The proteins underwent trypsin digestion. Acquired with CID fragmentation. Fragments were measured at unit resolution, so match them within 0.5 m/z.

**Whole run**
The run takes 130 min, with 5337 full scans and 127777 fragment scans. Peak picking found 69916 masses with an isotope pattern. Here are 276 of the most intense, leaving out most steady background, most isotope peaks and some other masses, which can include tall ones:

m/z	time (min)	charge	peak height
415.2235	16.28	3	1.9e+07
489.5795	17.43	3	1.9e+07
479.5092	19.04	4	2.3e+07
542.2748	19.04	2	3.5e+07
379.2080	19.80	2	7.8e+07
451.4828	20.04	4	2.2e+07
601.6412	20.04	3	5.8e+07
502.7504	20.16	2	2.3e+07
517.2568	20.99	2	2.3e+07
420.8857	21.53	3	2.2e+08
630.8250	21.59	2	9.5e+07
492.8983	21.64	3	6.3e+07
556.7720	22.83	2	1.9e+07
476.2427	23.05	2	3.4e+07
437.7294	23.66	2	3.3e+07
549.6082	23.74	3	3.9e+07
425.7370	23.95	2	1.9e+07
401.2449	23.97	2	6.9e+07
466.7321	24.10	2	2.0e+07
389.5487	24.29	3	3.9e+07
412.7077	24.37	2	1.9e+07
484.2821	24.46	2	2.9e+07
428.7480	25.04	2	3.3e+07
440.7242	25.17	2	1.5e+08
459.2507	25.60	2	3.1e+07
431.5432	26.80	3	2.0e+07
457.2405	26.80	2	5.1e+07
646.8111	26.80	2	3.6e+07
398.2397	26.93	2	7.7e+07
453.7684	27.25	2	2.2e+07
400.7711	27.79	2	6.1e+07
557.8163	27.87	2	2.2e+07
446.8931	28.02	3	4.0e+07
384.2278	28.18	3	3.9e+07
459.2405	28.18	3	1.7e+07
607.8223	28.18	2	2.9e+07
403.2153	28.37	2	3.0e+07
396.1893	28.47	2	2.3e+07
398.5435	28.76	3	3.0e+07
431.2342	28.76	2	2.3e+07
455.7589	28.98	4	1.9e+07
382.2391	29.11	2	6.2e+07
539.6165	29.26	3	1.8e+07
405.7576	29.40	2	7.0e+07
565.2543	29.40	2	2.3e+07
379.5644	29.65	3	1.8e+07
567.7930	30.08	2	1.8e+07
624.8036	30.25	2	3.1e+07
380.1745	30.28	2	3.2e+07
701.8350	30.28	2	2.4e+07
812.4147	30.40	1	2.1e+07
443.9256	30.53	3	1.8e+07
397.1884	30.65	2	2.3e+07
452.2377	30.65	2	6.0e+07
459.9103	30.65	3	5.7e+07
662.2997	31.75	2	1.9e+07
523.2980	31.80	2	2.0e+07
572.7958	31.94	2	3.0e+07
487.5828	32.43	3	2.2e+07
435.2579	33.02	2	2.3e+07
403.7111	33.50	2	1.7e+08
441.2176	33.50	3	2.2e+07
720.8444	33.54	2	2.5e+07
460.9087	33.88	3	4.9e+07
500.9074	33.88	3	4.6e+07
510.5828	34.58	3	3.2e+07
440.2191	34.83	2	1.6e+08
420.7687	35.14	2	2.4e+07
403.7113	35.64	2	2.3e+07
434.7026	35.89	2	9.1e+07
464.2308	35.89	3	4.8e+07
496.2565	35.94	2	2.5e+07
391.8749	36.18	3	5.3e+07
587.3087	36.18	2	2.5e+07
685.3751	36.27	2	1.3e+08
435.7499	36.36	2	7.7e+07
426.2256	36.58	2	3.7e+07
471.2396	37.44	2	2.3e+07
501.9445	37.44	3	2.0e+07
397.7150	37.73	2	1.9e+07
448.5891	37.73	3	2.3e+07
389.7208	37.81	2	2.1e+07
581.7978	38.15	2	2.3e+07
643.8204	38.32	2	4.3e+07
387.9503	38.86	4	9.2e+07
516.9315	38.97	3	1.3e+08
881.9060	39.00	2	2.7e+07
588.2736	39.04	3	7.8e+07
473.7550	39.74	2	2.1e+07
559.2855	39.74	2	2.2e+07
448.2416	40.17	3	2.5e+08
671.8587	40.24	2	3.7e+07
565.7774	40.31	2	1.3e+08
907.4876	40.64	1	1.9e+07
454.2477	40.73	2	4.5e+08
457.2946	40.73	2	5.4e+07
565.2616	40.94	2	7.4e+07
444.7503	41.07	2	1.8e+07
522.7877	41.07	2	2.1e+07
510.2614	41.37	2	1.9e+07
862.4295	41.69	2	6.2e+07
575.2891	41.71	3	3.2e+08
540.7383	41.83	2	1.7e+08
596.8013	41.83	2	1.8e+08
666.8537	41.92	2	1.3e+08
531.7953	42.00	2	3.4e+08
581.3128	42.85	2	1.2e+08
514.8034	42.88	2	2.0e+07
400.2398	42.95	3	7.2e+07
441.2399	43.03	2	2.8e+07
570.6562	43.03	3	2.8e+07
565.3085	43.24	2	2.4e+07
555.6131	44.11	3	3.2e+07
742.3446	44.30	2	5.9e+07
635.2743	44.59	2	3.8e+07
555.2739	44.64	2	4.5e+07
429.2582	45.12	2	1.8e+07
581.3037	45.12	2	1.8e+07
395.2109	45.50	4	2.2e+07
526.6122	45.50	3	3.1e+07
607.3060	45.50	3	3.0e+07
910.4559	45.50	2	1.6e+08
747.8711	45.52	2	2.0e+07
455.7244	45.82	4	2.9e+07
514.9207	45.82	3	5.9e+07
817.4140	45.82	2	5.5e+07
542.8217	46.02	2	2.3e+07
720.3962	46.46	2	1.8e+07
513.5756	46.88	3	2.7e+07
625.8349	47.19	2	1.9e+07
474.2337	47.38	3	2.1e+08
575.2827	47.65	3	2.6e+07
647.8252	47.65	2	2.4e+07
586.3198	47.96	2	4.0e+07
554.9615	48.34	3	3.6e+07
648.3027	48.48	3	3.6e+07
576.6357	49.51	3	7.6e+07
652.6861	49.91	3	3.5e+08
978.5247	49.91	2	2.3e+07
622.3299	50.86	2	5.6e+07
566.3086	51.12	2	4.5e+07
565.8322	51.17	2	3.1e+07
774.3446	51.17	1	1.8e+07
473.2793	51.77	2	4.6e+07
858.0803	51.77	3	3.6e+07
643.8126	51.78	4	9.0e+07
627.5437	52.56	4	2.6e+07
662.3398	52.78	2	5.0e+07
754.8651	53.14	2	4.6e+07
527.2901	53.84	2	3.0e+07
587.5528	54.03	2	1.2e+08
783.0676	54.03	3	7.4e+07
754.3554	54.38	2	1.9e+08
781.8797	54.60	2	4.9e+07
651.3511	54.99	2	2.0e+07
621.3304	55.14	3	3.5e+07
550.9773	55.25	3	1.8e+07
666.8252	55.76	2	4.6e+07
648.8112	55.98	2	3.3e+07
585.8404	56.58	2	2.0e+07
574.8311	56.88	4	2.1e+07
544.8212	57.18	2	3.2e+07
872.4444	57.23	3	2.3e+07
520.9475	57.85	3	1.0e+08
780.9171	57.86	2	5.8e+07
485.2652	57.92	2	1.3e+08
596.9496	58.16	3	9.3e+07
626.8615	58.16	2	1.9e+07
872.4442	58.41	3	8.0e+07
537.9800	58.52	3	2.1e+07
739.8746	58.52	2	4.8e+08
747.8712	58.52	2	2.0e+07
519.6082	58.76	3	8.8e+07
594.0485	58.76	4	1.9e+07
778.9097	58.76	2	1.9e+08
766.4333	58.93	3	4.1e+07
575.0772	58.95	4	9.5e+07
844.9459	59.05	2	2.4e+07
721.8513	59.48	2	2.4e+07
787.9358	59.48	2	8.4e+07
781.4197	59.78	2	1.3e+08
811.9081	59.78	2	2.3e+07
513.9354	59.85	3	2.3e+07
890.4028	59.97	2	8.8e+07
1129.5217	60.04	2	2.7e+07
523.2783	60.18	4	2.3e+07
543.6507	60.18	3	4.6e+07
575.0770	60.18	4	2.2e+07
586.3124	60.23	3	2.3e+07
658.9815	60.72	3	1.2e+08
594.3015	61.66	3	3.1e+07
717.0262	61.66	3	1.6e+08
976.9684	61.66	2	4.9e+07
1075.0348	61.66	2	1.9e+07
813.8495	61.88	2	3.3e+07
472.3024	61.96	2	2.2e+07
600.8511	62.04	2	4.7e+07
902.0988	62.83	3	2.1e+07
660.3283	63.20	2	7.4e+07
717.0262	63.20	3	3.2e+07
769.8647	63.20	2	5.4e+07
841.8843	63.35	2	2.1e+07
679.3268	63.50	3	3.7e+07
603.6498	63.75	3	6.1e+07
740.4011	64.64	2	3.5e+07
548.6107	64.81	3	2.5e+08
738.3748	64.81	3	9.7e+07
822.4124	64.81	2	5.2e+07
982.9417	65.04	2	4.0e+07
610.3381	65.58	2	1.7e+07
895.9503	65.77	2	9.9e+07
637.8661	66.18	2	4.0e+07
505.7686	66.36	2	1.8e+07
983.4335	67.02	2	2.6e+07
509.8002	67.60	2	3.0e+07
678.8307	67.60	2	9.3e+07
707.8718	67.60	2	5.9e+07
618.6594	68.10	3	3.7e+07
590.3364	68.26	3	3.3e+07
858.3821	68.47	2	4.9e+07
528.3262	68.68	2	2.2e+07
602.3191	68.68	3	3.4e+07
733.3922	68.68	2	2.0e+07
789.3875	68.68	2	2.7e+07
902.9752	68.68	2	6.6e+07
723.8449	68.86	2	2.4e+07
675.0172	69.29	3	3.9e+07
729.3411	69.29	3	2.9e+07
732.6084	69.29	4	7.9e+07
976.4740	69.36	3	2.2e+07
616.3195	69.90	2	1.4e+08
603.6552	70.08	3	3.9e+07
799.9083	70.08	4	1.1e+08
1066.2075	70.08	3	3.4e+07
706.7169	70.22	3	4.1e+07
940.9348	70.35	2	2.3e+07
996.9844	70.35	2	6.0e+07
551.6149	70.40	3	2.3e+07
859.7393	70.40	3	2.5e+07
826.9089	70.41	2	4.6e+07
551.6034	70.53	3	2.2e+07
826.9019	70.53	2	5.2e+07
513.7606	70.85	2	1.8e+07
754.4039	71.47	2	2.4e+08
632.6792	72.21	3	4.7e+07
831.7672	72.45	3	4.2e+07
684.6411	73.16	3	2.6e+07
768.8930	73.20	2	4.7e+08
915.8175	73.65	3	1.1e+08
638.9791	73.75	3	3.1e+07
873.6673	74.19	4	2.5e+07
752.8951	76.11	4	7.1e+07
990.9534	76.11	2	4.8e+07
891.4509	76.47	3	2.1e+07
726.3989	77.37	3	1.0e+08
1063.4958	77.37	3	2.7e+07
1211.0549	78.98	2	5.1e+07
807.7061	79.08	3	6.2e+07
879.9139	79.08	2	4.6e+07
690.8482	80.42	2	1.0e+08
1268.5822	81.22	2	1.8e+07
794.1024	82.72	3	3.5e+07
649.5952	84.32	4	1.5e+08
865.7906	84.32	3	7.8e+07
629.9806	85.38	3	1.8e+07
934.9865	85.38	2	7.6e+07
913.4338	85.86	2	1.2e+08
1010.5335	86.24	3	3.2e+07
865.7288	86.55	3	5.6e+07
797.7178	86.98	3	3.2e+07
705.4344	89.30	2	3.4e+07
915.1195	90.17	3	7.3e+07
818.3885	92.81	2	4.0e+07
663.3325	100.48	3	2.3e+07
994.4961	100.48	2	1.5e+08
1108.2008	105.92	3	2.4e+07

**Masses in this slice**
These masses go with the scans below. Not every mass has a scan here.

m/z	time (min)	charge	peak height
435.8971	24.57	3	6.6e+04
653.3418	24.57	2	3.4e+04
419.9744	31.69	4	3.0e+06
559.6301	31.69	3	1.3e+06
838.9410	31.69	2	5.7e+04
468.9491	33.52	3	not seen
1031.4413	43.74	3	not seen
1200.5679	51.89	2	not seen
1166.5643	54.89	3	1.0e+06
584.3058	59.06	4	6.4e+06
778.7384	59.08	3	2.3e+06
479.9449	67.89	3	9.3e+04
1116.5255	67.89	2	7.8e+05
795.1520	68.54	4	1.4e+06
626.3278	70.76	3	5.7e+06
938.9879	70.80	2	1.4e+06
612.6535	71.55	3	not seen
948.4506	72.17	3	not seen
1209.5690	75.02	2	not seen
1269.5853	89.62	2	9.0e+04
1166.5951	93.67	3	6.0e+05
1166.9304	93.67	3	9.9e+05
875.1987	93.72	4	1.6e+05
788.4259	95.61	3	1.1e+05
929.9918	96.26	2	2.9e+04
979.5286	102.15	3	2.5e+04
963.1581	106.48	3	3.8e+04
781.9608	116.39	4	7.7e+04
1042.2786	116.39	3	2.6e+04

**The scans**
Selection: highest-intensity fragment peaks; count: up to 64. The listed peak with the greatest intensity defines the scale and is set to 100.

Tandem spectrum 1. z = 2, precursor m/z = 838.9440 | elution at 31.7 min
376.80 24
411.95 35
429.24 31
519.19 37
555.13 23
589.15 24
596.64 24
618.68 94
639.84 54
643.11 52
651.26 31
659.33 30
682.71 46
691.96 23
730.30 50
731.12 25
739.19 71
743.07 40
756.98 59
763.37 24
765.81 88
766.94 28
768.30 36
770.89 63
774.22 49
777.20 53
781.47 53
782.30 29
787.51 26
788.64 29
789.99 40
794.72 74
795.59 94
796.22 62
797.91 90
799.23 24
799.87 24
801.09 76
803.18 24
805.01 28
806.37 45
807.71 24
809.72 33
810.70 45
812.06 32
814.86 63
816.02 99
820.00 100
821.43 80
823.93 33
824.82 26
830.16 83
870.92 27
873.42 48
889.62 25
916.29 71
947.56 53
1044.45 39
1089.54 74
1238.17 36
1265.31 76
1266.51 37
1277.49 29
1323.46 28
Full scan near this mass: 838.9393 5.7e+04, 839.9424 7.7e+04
Candidates:
1. KAIGAFAAADSFDHKK: secure, 98%
Peaks accounted for: [(411.95, "y3"), (947.56, "y8"), (1089.54, "y10"), (618.68, "y11 2+"), (682.71, "y13 2+"), (739.19, "y14 2+"), (659.33, "b7"), (730.30, "b8"), (916.29, "b10"), (1265.31, "b13"), (830.16, "precursor-H2O 2+"), (731.12, "b8 13C")]

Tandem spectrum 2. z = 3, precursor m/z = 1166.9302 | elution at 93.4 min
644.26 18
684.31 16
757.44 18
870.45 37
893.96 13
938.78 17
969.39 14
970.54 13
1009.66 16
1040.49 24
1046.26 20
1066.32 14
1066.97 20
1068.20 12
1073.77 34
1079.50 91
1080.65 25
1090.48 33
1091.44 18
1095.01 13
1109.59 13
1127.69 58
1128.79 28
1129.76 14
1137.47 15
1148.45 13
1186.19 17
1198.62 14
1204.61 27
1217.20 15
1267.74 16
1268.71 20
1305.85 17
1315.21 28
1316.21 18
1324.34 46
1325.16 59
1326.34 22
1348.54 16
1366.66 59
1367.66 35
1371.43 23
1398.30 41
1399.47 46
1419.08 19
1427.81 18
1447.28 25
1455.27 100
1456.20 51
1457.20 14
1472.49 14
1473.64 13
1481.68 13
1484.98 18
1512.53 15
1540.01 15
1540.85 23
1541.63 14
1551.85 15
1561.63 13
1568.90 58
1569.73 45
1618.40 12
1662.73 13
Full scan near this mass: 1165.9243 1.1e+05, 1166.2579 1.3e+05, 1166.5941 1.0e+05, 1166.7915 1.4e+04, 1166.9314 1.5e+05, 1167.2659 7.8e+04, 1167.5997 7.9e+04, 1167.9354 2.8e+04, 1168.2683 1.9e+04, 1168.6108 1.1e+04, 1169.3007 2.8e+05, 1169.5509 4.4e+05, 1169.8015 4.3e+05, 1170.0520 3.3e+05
Candidates:
1. DVLFLKDC(cam)VGPEVENAC(cam)ANPAAGTVILLENLR at M+1: favoured, 80%
2. DVLFLKDC(cam)VGPEVENAC(cam)AN(deam)PAAGTVILLENLR: outside chance, 5%
3. other: outside chance, 15%
The extra dalton could be deamidation or an isotope peak.
Peaks accounted for under the best match: [(644.26, "y5"), (757.44, "y6"), (870.45, "y7"), (969.39, "y8"), (1198.62, "y11"), (1366.66, "y13"), (1551.85, "y15"), (1204.61, "y23 2+"), (1512.53, "y28 2+"), (1090.48, "b9"), (1472.49, "b13"), (893.96, "b16 2+"), (1009.66, "b18 2+"), (1066.97, "b19 2+"), (1186.19, "b22 2+"), (1371.43, "b26 2+"), (1427.81, "b27 2+"), (1662.73, "b31 2+"), (1109.59, "y10-H2O"), (1127.69, "y10 or y21 2+"), (1091.44, "b9 13C"), (1367.66, "y13 13C"), (1473.64, "b13 13C")]

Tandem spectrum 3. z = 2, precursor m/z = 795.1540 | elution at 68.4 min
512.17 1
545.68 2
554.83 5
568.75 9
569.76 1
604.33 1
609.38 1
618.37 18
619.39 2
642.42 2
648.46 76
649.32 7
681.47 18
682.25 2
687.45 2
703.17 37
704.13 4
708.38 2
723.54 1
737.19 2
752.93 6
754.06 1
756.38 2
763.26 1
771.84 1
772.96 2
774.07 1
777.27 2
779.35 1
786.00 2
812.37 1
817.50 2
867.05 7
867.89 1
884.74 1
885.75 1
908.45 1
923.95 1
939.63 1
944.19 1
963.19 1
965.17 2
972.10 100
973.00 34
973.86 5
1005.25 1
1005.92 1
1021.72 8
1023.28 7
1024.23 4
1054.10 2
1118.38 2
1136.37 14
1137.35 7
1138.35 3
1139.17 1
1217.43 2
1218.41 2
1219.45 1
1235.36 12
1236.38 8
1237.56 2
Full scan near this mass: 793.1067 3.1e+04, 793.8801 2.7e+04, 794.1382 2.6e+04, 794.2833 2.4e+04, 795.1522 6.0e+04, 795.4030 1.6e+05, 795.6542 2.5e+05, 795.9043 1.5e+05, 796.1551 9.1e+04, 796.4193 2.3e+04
Candidates: unassigned

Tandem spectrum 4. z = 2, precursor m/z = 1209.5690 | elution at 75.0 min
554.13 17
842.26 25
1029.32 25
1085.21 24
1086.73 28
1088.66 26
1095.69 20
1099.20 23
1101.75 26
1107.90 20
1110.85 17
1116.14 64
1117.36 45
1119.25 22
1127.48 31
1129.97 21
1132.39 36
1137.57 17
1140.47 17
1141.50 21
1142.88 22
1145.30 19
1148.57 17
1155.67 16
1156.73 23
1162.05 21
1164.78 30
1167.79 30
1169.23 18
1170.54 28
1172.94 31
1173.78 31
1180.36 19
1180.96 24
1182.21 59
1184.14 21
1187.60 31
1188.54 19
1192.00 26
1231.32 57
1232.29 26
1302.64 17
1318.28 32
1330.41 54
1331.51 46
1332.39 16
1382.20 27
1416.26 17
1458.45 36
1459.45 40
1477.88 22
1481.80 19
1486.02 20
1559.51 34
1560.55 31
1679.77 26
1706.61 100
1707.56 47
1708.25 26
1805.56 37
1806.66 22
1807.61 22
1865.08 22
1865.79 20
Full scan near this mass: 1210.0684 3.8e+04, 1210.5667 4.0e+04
Candidates:
1. NNVATLVFTQVDSSDSGEYICR: probable, 90%
Peaks accounted for: [(554.13, "y4"), (1029.32, "y9"), (1116.14, "y10"), (1231.32, "y11"), (1330.41, "y12"), (1458.45, "y13"), (1559.51, "y14"), (1706.61, "y15"), (1805.56, "y16"), (1187.60, "b11"), (1302.64, "b12"), (1099.20, "y10-NH3"), (842.26, "b8-NH3"), (1170.54, "b11-NH3"), (1188.54, "b11 13C"), (1232.29, "y11 13C"), (1331.51, "y12 13C"), (1560.55, "y14 13C"), (1707.56, "y15 13C"), (1806.66, "y16 13C")]

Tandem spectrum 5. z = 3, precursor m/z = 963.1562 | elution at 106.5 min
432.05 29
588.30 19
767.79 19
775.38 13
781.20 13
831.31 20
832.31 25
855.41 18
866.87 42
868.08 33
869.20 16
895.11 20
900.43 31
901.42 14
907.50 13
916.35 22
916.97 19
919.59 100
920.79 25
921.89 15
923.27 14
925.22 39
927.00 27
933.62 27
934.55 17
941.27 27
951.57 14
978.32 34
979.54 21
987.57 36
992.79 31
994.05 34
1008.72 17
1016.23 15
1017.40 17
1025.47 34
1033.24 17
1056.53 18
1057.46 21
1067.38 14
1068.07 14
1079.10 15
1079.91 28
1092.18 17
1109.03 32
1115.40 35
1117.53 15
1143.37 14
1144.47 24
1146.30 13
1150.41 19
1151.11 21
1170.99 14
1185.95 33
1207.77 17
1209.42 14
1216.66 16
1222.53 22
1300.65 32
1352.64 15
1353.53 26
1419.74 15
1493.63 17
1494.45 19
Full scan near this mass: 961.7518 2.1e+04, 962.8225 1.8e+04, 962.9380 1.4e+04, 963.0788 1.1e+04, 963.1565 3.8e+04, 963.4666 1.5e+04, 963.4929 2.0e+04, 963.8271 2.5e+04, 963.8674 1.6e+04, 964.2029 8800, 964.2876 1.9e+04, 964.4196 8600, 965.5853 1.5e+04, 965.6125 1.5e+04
Candidates:
1. AIQAFGAAGLSSDYPLAQFFGWAQTLR at M+1: uncertain, 40%
2. other: uncertain, 60%
Peaks accounted for: [(831.31, "y7"), (978.32, "y8"), (767.79, "y13 2+"), (994.05, "y17 2+"), (1079.10, "y19 2+"), (900.43, "b10"), (987.57, "b11"), (1352.64, "b14"), (1185.95, "b23 2+"), (1419.74, "y12-H2O"), (1056.53, "b12-H2O"), (588.30, "y5 or b6"), (1057.46, "b12-NH3 or b21 2+"), (1150.41, "y21 2+ or b22 2+"), (901.42, "b10 13C")]

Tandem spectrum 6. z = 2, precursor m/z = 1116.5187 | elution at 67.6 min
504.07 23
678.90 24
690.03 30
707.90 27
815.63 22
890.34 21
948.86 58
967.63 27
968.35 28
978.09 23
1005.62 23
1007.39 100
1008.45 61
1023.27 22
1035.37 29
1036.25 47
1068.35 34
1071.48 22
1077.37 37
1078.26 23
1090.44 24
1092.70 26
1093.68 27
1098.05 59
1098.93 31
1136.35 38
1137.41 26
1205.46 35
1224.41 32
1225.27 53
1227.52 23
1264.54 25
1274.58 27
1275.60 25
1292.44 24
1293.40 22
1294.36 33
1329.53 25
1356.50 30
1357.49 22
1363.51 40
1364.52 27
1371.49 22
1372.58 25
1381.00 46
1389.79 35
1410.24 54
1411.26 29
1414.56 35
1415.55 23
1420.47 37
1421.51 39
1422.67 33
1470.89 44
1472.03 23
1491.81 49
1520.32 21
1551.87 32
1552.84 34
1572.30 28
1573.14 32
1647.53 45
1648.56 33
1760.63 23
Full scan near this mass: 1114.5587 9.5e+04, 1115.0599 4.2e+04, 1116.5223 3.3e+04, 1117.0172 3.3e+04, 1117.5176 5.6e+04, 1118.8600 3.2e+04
Candidates:
1. NDLQLQVQ(deam)SEADSLADAEER: outside chance, 30%
2. NDLQ(deam)LQVQSEADSLADAEER: outside chance, 25%
3. N(deam)DLQLQVQSEADSLADAEER: outside chance, 10%
4. NDLQLQ(deam)VQSEADSLADAEER: outside chance, 10%
5. other: outside chance, 25%
The doubt is over which residue is modified.
Peaks accounted for under the best match: [(504.07, "y4"), (690.03, "y6"), (890.34, "y8"), (1005.62, "y9"), (1205.46, "y11"), (1292.44, "y12"), (1421.51, "y13"), (1227.52, "b11"), (1293.40, "y12 13C"), (1422.67, "y13 13C")]

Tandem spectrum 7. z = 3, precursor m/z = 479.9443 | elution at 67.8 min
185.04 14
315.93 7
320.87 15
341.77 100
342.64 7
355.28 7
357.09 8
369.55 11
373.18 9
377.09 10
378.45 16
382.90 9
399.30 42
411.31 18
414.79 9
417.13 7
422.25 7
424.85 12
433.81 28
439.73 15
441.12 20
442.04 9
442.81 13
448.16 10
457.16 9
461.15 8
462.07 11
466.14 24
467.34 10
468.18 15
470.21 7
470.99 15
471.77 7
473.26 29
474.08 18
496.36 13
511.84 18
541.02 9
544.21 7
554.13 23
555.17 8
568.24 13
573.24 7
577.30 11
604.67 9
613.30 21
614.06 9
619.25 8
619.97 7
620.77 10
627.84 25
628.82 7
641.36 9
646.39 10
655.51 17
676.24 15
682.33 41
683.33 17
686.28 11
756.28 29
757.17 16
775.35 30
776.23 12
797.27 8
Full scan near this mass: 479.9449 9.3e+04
Candidates:
1. LVVEISDPDLPLK: secure, 99%
Peaks accounted for: [(357.09, "y3"), (470.21, "y4"), (682.33, "y6"), (341.77, "y6 2+"), (797.27, "y7"), (399.30, "y7 2+"), (442.81, "y8 2+"), (613.30, "y11 2+"), (441.12, "b4"), (554.13, "b5"), (641.36, "b6"), (756.28, "b7"), (646.39, "b12 2+"), (568.24, "y5-NH3"), (185.04, "a2"), (555.17, "b5 13C"), (683.33, "y6 13C"), (757.17, "b7 13C")]

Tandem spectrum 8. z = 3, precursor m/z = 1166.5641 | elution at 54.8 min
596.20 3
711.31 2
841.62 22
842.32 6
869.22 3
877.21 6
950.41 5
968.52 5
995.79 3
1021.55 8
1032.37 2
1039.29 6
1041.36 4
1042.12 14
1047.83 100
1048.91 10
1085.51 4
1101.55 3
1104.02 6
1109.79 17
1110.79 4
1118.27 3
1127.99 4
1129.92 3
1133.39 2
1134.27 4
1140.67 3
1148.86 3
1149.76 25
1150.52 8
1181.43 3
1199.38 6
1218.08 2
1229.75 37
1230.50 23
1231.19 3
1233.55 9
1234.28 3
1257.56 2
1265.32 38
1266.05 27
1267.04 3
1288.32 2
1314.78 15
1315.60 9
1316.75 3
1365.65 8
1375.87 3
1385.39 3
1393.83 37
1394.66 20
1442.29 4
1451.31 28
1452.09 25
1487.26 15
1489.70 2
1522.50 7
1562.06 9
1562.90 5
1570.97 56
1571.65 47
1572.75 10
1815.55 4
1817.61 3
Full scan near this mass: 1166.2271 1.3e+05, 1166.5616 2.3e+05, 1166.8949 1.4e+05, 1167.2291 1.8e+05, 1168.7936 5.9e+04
Candidates:
1. VAGEPAADGTVAC(cam)PC(cam)C(cam)QAPTRPQALSTNLQLSR at M+1: outside chance, 35%
2. VAGEPAADGTVAC(cam)PC(cam)C(cam)QAPTRPQALSTN(deam)LQLSR: outside chance, 30%
3. VAGEPAADGTVAC(cam)PC(cam)C(cam)QAPTRPQALSTNLQ(deam)LSR: outside chance, 15%
4. other: outside chance, 20%
Peaks accounted for under the best match: [(1230.50, "y11"), (841.62, "y15 2+"), (1149.76, "y20 2+"), (1229.75, "y21 2+"), (1265.32, "y22 2+"), (1314.78, "y23 2+"), (1393.83, "y25 2+"), (1451.31, "y26 2+"), (1522.50, "y28 2+"), (1570.97, "y29 2+"), (1047.83, "y29 3+"), (1109.79, "y31 3+"), (596.20, "b7"), (711.31, "b8"), (968.52, "b11"), (1199.38, "b13"), (1815.55, "b18"), (1134.27, "b22 2+"), (1233.55, "b24 2+"), (950.41, "b11-H2O"), (1181.43, "b13-H2O"), (1562.06, "b30 2+ or y29-H2O 2+")]

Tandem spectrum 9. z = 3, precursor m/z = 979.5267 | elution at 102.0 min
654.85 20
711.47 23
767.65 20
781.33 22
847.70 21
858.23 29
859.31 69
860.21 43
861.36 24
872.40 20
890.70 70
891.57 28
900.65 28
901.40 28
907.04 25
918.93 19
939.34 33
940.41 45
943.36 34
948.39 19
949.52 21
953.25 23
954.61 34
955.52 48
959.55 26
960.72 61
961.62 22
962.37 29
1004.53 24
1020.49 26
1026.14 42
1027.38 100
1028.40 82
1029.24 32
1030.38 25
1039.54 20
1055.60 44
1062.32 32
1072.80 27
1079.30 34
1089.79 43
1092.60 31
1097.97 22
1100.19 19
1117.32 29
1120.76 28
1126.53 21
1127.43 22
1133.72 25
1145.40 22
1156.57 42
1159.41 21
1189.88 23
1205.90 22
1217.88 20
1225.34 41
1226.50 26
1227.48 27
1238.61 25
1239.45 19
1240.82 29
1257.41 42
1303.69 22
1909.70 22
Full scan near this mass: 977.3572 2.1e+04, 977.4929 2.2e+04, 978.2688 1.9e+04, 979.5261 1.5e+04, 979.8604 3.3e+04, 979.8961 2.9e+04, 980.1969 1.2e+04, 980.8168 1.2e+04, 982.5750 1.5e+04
Candidates:
1. FAPAEQVQ(deam)GVVVTLLNLEPAPGFTANPR: uncertain, 60%
2. FAPAEQ(deam)VQGVVVTLLNLEPAPGFTANPR: outside chance, 30%
3. other: outside chance, 10%
The doubt is over which residue is modified.
Peaks accounted for under the best match: [(859.31, "y8"), (1027.38, "y10"), (1156.57, "y11"), (1097.97, "y21 2+"), (872.40, "b8"), (1127.43, "b11"), (890.70, "b17 2+"), (1039.54, "b20 2+"), (1189.88, "b23 2+"), (1240.82, "b24 2+"), (1079.30, "b21-H2O 2+"), (901.40, "a9"), (955.52, "b18 2+ or y18 2+"), (1004.53, "y19 2+ or b19 2+"), (860.21, "y8 13C")]

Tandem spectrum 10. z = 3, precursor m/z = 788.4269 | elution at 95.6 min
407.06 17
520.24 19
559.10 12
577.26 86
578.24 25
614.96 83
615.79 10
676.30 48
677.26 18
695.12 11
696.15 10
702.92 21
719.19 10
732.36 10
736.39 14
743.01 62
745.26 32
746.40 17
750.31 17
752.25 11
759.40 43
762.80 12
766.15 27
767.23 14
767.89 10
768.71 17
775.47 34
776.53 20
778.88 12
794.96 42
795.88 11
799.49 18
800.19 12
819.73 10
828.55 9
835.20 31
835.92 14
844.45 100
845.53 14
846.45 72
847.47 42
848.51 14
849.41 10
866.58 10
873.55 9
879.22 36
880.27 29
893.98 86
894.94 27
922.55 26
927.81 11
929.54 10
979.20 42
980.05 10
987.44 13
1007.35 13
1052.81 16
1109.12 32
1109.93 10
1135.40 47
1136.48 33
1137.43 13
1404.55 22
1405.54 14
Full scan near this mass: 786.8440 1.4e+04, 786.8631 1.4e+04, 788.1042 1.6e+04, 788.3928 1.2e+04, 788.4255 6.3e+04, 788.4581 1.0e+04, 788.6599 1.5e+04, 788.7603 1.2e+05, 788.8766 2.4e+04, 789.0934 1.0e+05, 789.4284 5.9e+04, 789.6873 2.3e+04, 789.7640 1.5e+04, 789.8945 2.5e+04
Candidates:
1. YN(-nh3)TFGEALKQPDGIAVVGIFLK: favoured, 70%
2. other: outside chance, 30%
Peaks accounted for: [(407.06, "y3"), (520.24, "y4"), (577.26, "y5"), (676.30, "y6"), (775.47, "y7"), (846.45, "y8"), (614.96, "y12 2+"), (743.01, "y14 2+"), (799.49, "y15 2+"), (835.20, "y16 2+"), (927.81, "y18 2+"), (695.12, "b6"), (766.15, "b7"), (879.22, "b8"), (1007.35, "b9"), (1135.40, "b10"), (1404.55, "b13"), (702.92, "b13 2+"), (759.40, "b14 2+"), (794.96, "b15 2+"), (844.45, "b16 2+"), (893.98, "b17 2+"), (922.55, "b18 2+"), (979.20, "b19 2+"), (1109.12, "b21 2+"), (750.31, "b14-H2O 2+"), (578.24, "y5 13C"), (677.26, "y6 13C"), (767.23, "b7 13C"), (776.53, "y7 13C"), (847.47, "y8 13C"), (1136.48, "b10 13C"), (1405.54, "b13 13C")]

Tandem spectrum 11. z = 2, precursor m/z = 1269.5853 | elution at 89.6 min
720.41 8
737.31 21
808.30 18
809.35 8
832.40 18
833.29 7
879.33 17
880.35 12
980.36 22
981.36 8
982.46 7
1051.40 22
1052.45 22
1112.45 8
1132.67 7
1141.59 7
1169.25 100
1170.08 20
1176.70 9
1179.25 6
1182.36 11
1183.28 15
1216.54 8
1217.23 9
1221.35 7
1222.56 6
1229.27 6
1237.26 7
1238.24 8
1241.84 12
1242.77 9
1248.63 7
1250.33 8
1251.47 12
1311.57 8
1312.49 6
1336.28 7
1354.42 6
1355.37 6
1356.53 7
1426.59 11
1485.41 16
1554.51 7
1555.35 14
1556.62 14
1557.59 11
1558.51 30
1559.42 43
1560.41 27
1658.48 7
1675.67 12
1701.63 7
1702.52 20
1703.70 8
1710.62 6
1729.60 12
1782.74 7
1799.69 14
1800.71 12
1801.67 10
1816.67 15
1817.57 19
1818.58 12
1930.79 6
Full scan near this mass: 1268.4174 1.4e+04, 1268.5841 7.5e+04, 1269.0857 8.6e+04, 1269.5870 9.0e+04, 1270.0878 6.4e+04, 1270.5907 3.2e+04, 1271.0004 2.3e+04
Candidates: no confident match

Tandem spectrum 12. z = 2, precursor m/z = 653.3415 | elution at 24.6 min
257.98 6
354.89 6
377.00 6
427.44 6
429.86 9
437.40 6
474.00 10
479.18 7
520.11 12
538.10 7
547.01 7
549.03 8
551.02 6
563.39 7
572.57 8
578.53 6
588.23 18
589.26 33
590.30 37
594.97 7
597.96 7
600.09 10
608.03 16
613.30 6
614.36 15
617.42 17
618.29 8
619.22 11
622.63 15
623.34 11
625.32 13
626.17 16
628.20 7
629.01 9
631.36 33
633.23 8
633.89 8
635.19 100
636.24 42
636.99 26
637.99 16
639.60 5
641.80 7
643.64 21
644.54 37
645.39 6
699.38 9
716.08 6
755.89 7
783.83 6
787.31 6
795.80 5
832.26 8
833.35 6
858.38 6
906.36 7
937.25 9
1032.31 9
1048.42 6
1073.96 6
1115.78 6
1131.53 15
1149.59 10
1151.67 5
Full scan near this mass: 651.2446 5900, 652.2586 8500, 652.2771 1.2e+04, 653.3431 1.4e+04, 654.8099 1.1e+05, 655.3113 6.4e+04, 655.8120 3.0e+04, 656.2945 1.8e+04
Candidates:
1. RTSELEAASSVR: secure, 99%
Peaks accounted for: [(590.30, "y6"), (1048.42, "y10"), (1149.59, "y11"), (257.98, "b2"), (474.00, "b4"), (787.31, "b7"), (858.38, "b8"), (429.86, "b8 2+"), (1032.31, "b10"), (1131.53, "b11"), (699.38, "b6-NH3"), (644.54, "precursor-H2O 2+")]

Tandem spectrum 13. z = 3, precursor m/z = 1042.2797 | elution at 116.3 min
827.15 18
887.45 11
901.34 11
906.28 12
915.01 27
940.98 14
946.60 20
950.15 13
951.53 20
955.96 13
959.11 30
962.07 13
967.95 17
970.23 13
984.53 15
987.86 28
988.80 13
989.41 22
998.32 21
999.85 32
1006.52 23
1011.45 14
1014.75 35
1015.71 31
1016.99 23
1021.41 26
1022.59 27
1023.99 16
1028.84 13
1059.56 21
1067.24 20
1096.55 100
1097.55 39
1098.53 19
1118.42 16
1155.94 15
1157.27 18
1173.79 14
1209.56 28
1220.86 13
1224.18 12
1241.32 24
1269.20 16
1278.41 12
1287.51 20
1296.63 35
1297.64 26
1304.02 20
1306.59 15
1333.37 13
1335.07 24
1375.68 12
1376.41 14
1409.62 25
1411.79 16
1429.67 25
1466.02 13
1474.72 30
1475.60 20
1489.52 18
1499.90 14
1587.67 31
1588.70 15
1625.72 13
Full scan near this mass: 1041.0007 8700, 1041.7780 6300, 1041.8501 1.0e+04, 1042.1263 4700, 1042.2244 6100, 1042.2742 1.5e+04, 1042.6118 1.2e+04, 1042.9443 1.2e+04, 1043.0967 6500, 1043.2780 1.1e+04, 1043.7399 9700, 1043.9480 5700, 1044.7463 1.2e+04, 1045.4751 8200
Candidates:
1. LRALDFTQWLMVLKISLPVIGLDELLK: probable, 90%
Peaks accounted for: [(1096.55, "y10"), (1209.56, "y11"), (1296.63, "y12"), (1409.62, "y13"), (940.98, "y17 2+"), (1375.68, "b11"), (1474.72, "b12"), (1587.67, "b13"), (915.01, "b15 2+"), (1014.75, "b17 2+"), (1097.55, "y10 13C"), (1297.64, "y12 13C"), (1475.60, "b12 13C"), (1588.70, "b13 13C")]

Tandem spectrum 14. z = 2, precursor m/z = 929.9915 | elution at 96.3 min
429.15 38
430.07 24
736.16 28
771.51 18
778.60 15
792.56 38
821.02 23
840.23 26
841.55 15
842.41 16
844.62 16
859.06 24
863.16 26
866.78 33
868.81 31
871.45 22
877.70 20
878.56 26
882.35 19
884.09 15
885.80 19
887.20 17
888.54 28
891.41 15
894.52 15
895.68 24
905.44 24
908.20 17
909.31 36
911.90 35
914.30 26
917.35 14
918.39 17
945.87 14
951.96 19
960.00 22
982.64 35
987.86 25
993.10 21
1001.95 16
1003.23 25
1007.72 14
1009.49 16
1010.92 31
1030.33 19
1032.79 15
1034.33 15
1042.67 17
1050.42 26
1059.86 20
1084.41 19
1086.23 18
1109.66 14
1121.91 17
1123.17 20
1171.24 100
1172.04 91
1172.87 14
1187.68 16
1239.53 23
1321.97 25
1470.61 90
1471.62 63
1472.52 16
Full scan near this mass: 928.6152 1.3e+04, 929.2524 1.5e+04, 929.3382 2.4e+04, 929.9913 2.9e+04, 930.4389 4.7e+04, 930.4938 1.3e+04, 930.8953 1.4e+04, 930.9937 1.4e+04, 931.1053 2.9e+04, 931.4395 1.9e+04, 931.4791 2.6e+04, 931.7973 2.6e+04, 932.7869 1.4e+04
Candidates:
1. FQIPSVFTVCVSYLQK: outside chance, 35%
2. other: favoured, 65%
Peaks accounted for: [(840.23, "y7"), (1187.68, "y10"), (1470.61, "y13"), (792.56, "y14 2+")]

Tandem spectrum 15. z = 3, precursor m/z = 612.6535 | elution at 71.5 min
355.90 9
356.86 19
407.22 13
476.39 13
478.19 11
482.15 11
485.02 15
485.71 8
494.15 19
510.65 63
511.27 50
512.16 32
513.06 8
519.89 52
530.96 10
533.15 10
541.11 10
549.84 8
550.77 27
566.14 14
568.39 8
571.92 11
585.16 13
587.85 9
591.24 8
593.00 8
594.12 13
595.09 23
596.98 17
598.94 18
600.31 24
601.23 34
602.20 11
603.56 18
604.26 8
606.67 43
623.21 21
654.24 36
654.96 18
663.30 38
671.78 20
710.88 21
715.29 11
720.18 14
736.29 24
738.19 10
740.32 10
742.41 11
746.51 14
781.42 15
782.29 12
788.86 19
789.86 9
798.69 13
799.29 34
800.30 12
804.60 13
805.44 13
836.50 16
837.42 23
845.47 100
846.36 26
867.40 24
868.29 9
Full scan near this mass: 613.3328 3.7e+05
Candidates:
1. AGKPVICATQMLESM(ox)IK: secure, 99%
Peaks accounted for: [(407.22, "y3"), (494.15, "y4"), (623.21, "y5"), (736.29, "y6"), (867.40, "y7"), (566.14, "b6"), (740.32, "b8"), (550.77, "b11 2+"), (671.78, "b13 2+"), (715.29, "b14 2+"), (788.86, "b15 2+"), (845.47, "b16 2+"), (606.67, "precursor-H2O 3+"), (868.29, "y7 13C")]

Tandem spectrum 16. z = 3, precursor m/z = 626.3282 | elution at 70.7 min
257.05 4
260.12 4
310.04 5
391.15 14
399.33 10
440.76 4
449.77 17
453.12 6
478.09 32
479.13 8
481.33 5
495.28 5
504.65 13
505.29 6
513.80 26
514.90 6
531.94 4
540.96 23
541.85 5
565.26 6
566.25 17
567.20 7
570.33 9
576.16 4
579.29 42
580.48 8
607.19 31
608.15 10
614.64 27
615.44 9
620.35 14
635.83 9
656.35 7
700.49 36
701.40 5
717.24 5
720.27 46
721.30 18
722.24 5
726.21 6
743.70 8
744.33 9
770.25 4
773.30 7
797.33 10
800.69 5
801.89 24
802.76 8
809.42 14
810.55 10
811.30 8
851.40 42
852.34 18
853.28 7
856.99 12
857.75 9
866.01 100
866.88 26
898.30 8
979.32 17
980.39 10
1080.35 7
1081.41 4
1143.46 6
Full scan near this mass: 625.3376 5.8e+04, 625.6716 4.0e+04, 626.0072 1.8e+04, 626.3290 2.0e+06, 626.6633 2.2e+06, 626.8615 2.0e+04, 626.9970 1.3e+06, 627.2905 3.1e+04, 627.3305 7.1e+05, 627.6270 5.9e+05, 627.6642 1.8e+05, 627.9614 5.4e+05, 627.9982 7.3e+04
Against scan 15, this peptide measures about 41.02 Da heavier. The peaks in common include scan 15's b6. Moved by the same mass, divided by the ion's charge: scan 15's b15 2+ to 809.42, b16 2+ to 866.01.
Candidates:
1. AGKPVIC(cam)ATQMLESMIK: secure, 99%
Peaks accounted for: [(260.12, "y2"), (391.15, "y3"), (478.09, "y4"), (607.19, "y5"), (720.27, "y6"), (851.40, "y7"), (979.32, "y8"), (1080.35, "y9"), (540.96, "y9 2+"), (576.16, "y10 2+"), (656.35, "y11 2+"), (811.30, "y14 2+"), (257.05, "b3"), (453.12, "b5"), (566.25, "b6"), (726.21, "b7"), (797.33, "b8"), (399.33, "b8 2+"), (898.30, "b9"), (449.77, "b9 2+"), (513.80, "b10 2+"), (579.29, "b11 2+"), (635.83, "b12 2+"), (700.49, "b13 2+"), (744.33, "b14 2+"), (809.42, "b15 2+"), (866.01, "b16 2+"), (801.89, "y14-H2O 2+"), (440.76, "b9-H2O 2+"), (504.65, "b10-H2O 2+"), (570.33, "b11-H2O 2+"), (856.99, "b16-H2O 2+"), (620.35, "precursor-H2O 3+"), (479.13, "y4 13C"), (608.15, "y5 13C"), (721.30, "y6 13C"), (852.34, "y7 13C"), (980.39, "y8 13C"), (1081.41, "y9 13C")]

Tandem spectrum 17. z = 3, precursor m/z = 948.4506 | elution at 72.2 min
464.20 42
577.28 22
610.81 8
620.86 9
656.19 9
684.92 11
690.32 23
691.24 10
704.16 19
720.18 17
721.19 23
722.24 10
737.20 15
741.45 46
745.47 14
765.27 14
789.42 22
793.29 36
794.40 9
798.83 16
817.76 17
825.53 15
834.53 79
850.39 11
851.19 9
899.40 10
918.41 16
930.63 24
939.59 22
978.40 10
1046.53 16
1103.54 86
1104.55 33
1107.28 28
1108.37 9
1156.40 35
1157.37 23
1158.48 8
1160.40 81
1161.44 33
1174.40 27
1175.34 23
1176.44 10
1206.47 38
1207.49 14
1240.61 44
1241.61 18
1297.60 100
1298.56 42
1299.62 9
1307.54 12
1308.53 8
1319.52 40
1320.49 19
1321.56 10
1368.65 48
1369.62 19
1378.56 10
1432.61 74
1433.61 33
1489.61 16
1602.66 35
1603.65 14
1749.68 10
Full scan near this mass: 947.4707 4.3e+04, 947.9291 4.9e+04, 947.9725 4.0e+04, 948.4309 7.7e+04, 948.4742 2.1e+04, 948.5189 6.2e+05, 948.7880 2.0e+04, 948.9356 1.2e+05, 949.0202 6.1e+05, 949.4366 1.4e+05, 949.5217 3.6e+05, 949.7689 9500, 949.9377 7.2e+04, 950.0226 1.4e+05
Candidates:
1. MAYYTSRMQFPMEMAAAPGRPGPPGK at M+1: uncertain, 55%
2. other: uncertain, 45%
Peaks accounted for: [(765.27, "y8"), (1206.47, "y13"), (1107.28, "y21 2+"), (690.32, "y7-H2O"), (1489.61, "b12-H2O"), (1749.68, "b14-H2O"), (691.24, "y7-H2O 13C"), (1207.49, "y13 13C")]

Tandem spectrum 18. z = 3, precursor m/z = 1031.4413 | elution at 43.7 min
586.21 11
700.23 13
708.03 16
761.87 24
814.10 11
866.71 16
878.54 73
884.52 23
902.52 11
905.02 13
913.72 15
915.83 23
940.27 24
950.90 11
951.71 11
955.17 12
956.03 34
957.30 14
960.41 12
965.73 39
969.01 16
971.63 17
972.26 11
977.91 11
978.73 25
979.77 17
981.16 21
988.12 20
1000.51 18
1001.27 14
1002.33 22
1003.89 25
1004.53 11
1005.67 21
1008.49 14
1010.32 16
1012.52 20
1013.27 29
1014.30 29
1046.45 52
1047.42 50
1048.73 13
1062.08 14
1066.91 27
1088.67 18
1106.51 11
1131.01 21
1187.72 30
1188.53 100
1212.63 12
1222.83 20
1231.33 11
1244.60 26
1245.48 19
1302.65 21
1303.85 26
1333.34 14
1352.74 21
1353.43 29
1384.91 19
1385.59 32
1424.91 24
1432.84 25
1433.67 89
Candidates:
1. QVC(cam)TDINEC(cam)ETGQHNC(cam)VPNSVC(cam)VNTR at M+1: uncertain, 50%
2. QVC(cam)TDINEC(cam)ETGQHNC(cam)VPN(deam)SVC(cam)VNTR: outside chance, 5%
3. other: uncertain, 45%
Peaks accounted for under the best match: [(1046.45, "y9"), (1131.01, "y19 2+"), (1187.72, "y20 2+"), (1244.60, "y21 2+"), (1352.74, "y23 2+"), (1432.84, "y24 2+"), (960.41, "b8"), (586.21, "b5-H2O")]

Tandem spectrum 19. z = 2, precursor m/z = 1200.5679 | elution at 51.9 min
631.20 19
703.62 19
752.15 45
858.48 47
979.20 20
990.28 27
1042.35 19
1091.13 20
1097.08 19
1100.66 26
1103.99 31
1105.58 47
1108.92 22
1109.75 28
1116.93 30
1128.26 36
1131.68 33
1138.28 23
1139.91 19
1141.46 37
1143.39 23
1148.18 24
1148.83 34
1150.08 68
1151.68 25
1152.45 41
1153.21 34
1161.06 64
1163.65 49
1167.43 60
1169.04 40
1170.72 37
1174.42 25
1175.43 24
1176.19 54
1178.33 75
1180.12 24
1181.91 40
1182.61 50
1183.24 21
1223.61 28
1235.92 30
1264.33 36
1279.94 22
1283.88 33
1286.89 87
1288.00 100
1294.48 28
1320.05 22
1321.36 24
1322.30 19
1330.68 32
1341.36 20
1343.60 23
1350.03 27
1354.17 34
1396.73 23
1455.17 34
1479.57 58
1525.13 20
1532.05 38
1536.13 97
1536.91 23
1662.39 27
Candidates:
1. KDAGWYTVSAVNEAGVTTC(cam)NTR: probable, 90%
Peaks accounted for: [(752.15, "y6"), (979.20, "y9"), (1321.36, "y12"), (1479.57, "y14"), (1178.33, "b11"), (990.28, "b9-H2O"), (1322.30, "y12 13C")]

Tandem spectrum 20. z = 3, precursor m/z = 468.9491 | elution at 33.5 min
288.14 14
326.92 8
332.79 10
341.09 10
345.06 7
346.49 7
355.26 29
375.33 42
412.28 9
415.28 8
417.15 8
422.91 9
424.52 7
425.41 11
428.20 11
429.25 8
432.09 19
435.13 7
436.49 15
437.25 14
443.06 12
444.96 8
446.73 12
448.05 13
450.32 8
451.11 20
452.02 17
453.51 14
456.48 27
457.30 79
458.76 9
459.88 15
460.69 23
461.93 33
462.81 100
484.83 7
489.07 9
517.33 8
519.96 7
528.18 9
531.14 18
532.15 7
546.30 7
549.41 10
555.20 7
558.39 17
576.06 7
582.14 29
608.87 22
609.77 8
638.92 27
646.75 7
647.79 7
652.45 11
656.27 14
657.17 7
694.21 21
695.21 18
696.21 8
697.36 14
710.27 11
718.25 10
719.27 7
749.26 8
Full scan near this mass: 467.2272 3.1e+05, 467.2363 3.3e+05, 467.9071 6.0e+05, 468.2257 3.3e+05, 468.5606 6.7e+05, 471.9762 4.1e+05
Candidates:
1. KGGDGIKPPPIIGR: probable, 90%
Peaks accounted for: [(652.45, "y6"), (375.33, "y7 2+"), (582.14, "y11 2+"), (638.92, "y13 2+"), (415.28, "b5"), (528.18, "b6"), (656.27, "b7"), (531.14, "b11 2+"), (462.81, "precursor-H2O 3+"), (657.17, "b7 13C")]

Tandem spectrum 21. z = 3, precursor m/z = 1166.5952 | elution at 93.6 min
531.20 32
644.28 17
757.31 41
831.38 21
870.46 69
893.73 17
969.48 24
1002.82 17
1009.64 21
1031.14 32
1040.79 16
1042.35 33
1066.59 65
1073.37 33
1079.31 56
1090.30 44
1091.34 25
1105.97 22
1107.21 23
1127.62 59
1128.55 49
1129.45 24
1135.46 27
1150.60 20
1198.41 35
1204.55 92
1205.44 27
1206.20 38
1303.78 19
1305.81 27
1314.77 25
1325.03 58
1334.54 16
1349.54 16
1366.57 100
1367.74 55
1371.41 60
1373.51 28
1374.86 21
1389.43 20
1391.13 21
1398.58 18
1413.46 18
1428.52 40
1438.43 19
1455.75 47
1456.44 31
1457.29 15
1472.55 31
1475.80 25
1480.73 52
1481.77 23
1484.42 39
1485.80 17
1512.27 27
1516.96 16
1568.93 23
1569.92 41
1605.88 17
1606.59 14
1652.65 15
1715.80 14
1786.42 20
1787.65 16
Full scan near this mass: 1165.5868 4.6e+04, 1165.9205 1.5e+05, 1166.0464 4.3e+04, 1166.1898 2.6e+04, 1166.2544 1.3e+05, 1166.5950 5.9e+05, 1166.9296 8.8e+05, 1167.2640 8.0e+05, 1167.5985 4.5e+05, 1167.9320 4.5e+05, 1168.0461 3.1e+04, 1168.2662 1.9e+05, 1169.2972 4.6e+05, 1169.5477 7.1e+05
Candidates:
1. DVLFLKDC(cam)VGPEVENAC(cam)ANPAAGTVILLENLR: secure, 99%
Peaks accounted for: [(531.20, "y4"), (644.28, "y5"), (757.31, "y6"), (870.46, "y7"), (969.48, "y8"), (1198.41, "y11"), (1366.57, "y13"), (1480.73, "y14"), (1204.55, "y23 2+"), (1334.54, "y25 2+"), (1455.75, "y27 2+"), (1512.27, "y28 2+"), (831.38, "b7"), (1090.30, "b9"), (1373.51, "b12"), (1472.55, "b13"), (1715.80, "b15"), (893.73, "b16 2+"), (1009.64, "b18 2+"), (1066.59, "b19 2+"), (1150.60, "b21 2+"), (1314.77, "b25 2+"), (1371.41, "b26 2+"), (1484.42, "b28 2+"), (1605.88, "b30 2+"), (1073.37, "b9-NH3"), (1105.97, "b20-H2O 2+"), (1127.62, "y10 or y21 2+"), (1091.34, "b9 13C"), (1367.74, "y13 13C"), (1481.77, "y14 13C")]

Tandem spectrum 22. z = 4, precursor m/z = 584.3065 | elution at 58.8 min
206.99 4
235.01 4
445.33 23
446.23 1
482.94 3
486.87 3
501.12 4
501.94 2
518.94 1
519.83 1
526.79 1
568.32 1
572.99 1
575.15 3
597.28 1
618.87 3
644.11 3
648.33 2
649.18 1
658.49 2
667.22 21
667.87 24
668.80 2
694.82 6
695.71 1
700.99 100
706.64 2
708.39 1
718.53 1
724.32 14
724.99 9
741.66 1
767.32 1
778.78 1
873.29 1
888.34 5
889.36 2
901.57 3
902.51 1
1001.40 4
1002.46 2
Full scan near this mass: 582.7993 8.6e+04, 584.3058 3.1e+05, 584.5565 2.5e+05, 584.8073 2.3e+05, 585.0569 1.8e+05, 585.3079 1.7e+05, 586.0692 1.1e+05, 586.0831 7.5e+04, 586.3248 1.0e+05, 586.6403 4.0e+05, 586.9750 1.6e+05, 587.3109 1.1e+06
Candidates:
1. YAGLKPEELPTCESLKDTIAR: probable, 90%
Peaks accounted for: [(575.15, "y5"), (618.87, "y11 2+"), (667.22, "y12 2+"), (482.94, "y13 3+"), (901.57, "y16 2+"), (644.11, "y17 3+"), (700.99, "y19 3+"), (235.01, "b2"), (888.34, "b8"), (1001.40, "b9"), (501.12, "b9 2+"), (206.99, "a2"), (724.32, "y13 2+ or y20 3+"), (889.36, "b8 13C"), (1002.46, "b9 13C")]

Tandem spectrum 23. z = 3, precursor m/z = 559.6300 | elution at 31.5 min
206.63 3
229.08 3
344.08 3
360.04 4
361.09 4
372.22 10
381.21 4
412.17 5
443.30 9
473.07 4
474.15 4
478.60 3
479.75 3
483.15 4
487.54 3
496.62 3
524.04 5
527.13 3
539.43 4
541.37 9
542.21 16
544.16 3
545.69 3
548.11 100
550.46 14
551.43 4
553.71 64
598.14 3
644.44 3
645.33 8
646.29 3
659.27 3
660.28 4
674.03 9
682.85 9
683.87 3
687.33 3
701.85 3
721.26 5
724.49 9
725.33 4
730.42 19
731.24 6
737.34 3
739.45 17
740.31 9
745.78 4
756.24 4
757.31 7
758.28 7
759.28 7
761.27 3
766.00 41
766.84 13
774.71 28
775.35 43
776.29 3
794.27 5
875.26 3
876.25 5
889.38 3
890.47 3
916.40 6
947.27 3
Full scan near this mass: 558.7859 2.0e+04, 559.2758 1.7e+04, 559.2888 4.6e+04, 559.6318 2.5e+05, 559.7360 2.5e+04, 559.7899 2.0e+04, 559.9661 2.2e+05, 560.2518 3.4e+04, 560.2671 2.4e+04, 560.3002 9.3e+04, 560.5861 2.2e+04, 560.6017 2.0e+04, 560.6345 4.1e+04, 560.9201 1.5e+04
Same neutral mass as scan 1, in a different charge state and at about the same time. Shared peaks include that scan's b7, b8, b10, y3, y8, y13 2+ and y14 2+.
Candidates:
1. KAIGAFAAADSFDHKK: secure, 99%
Peaks accounted for: [(412.17, "y3"), (527.13, "y4"), (761.27, "y6"), (876.25, "y7"), (947.27, "y8"), (682.85, "y13 2+"), (739.45, "y14 2+"), (775.35, "y15 2+"), (659.27, "b7"), (730.42, "b8"), (916.40, "b10"), (701.85, "b14 2+"), (766.00, "b15 2+"), (645.33, "y12-H2O 2+"), (674.03, "y5 or y13-H2O 2+"), (553.71, "precursor-H2O 3+"), (731.24, "b8 13C")]

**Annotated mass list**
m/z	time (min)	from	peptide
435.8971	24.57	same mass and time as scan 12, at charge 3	RTSELEAASSVR
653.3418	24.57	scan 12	RTSELEAASSVR
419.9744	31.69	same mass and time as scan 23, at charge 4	KAIGAFAAADSFDHKK
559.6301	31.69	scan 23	KAIGAFAAADSFDHKK
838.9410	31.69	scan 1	KAIGAFAAADSFDHKK
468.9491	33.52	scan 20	KGGDGIKPPPIIGR
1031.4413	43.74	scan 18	QVC(cam)TDINEC(cam)ETGQHNC(cam)VPNSVC(cam)VNTR at M+1 (uncertain)
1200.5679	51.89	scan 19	KDAGWYTVSAVNEAGVTTC(cam)NTR
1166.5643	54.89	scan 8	VAGEPAADGTVAC(cam)PC(cam)C(cam)QAPTRPQALSTNLQLSR at M+1 (modification uncertain)
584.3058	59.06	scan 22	YAGLKPEELPTCESLKDTIAR
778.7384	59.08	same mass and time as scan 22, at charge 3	YAGLKPEELPTCESLKDTIAR
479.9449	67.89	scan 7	LVVEISDPDLPLK
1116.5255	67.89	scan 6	NDLQLQVQ(deam)SEADSLADAEER (only a guess)
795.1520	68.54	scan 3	unassigned
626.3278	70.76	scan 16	AGKPVIC(cam)ATQMLESMIK
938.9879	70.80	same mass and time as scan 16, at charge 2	AGKPVIC(cam)ATQMLESMIK
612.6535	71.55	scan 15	AGKPVICATQMLESM(ox)IK
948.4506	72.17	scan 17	MAYYTSRMQFPMEMAAAPGRPGPPGK at M+1 (uncertain)
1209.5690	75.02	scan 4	NNVATLVFTQVDSSDSGEYICR
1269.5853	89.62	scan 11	unassigned
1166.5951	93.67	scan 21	DVLFLKDC(cam)VGPEVENAC(cam)ANPAAGTVILLENLR
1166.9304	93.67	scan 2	DVLFLKDC(cam)VGPEVENAC(cam)ANPAAGTVILLENLR at M+1 (uncertain)
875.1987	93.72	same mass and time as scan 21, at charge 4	DVLFLKDC(cam)VGPEVENAC(cam)ANPAAGTVILLENLR
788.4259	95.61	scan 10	YN(-nh3)TFGEALKQPDGIAVVGIFLK (uncertain)
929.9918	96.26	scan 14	FQIPSVFTVCVSYLQK (only a guess)
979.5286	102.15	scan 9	FAPAEQVQ(deam)GVVVTLLNLEPAPGFTANPR (site uncertain)
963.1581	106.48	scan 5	AIQAFGAAGLSSDYPLAQFFGWAQTLR at M+1 (only a guess)
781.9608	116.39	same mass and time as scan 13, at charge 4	LRALDFTQWLMVLKISLPVIGLDELLK
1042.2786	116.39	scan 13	LRALDFTQWLMVLKISLPVIGLDELLK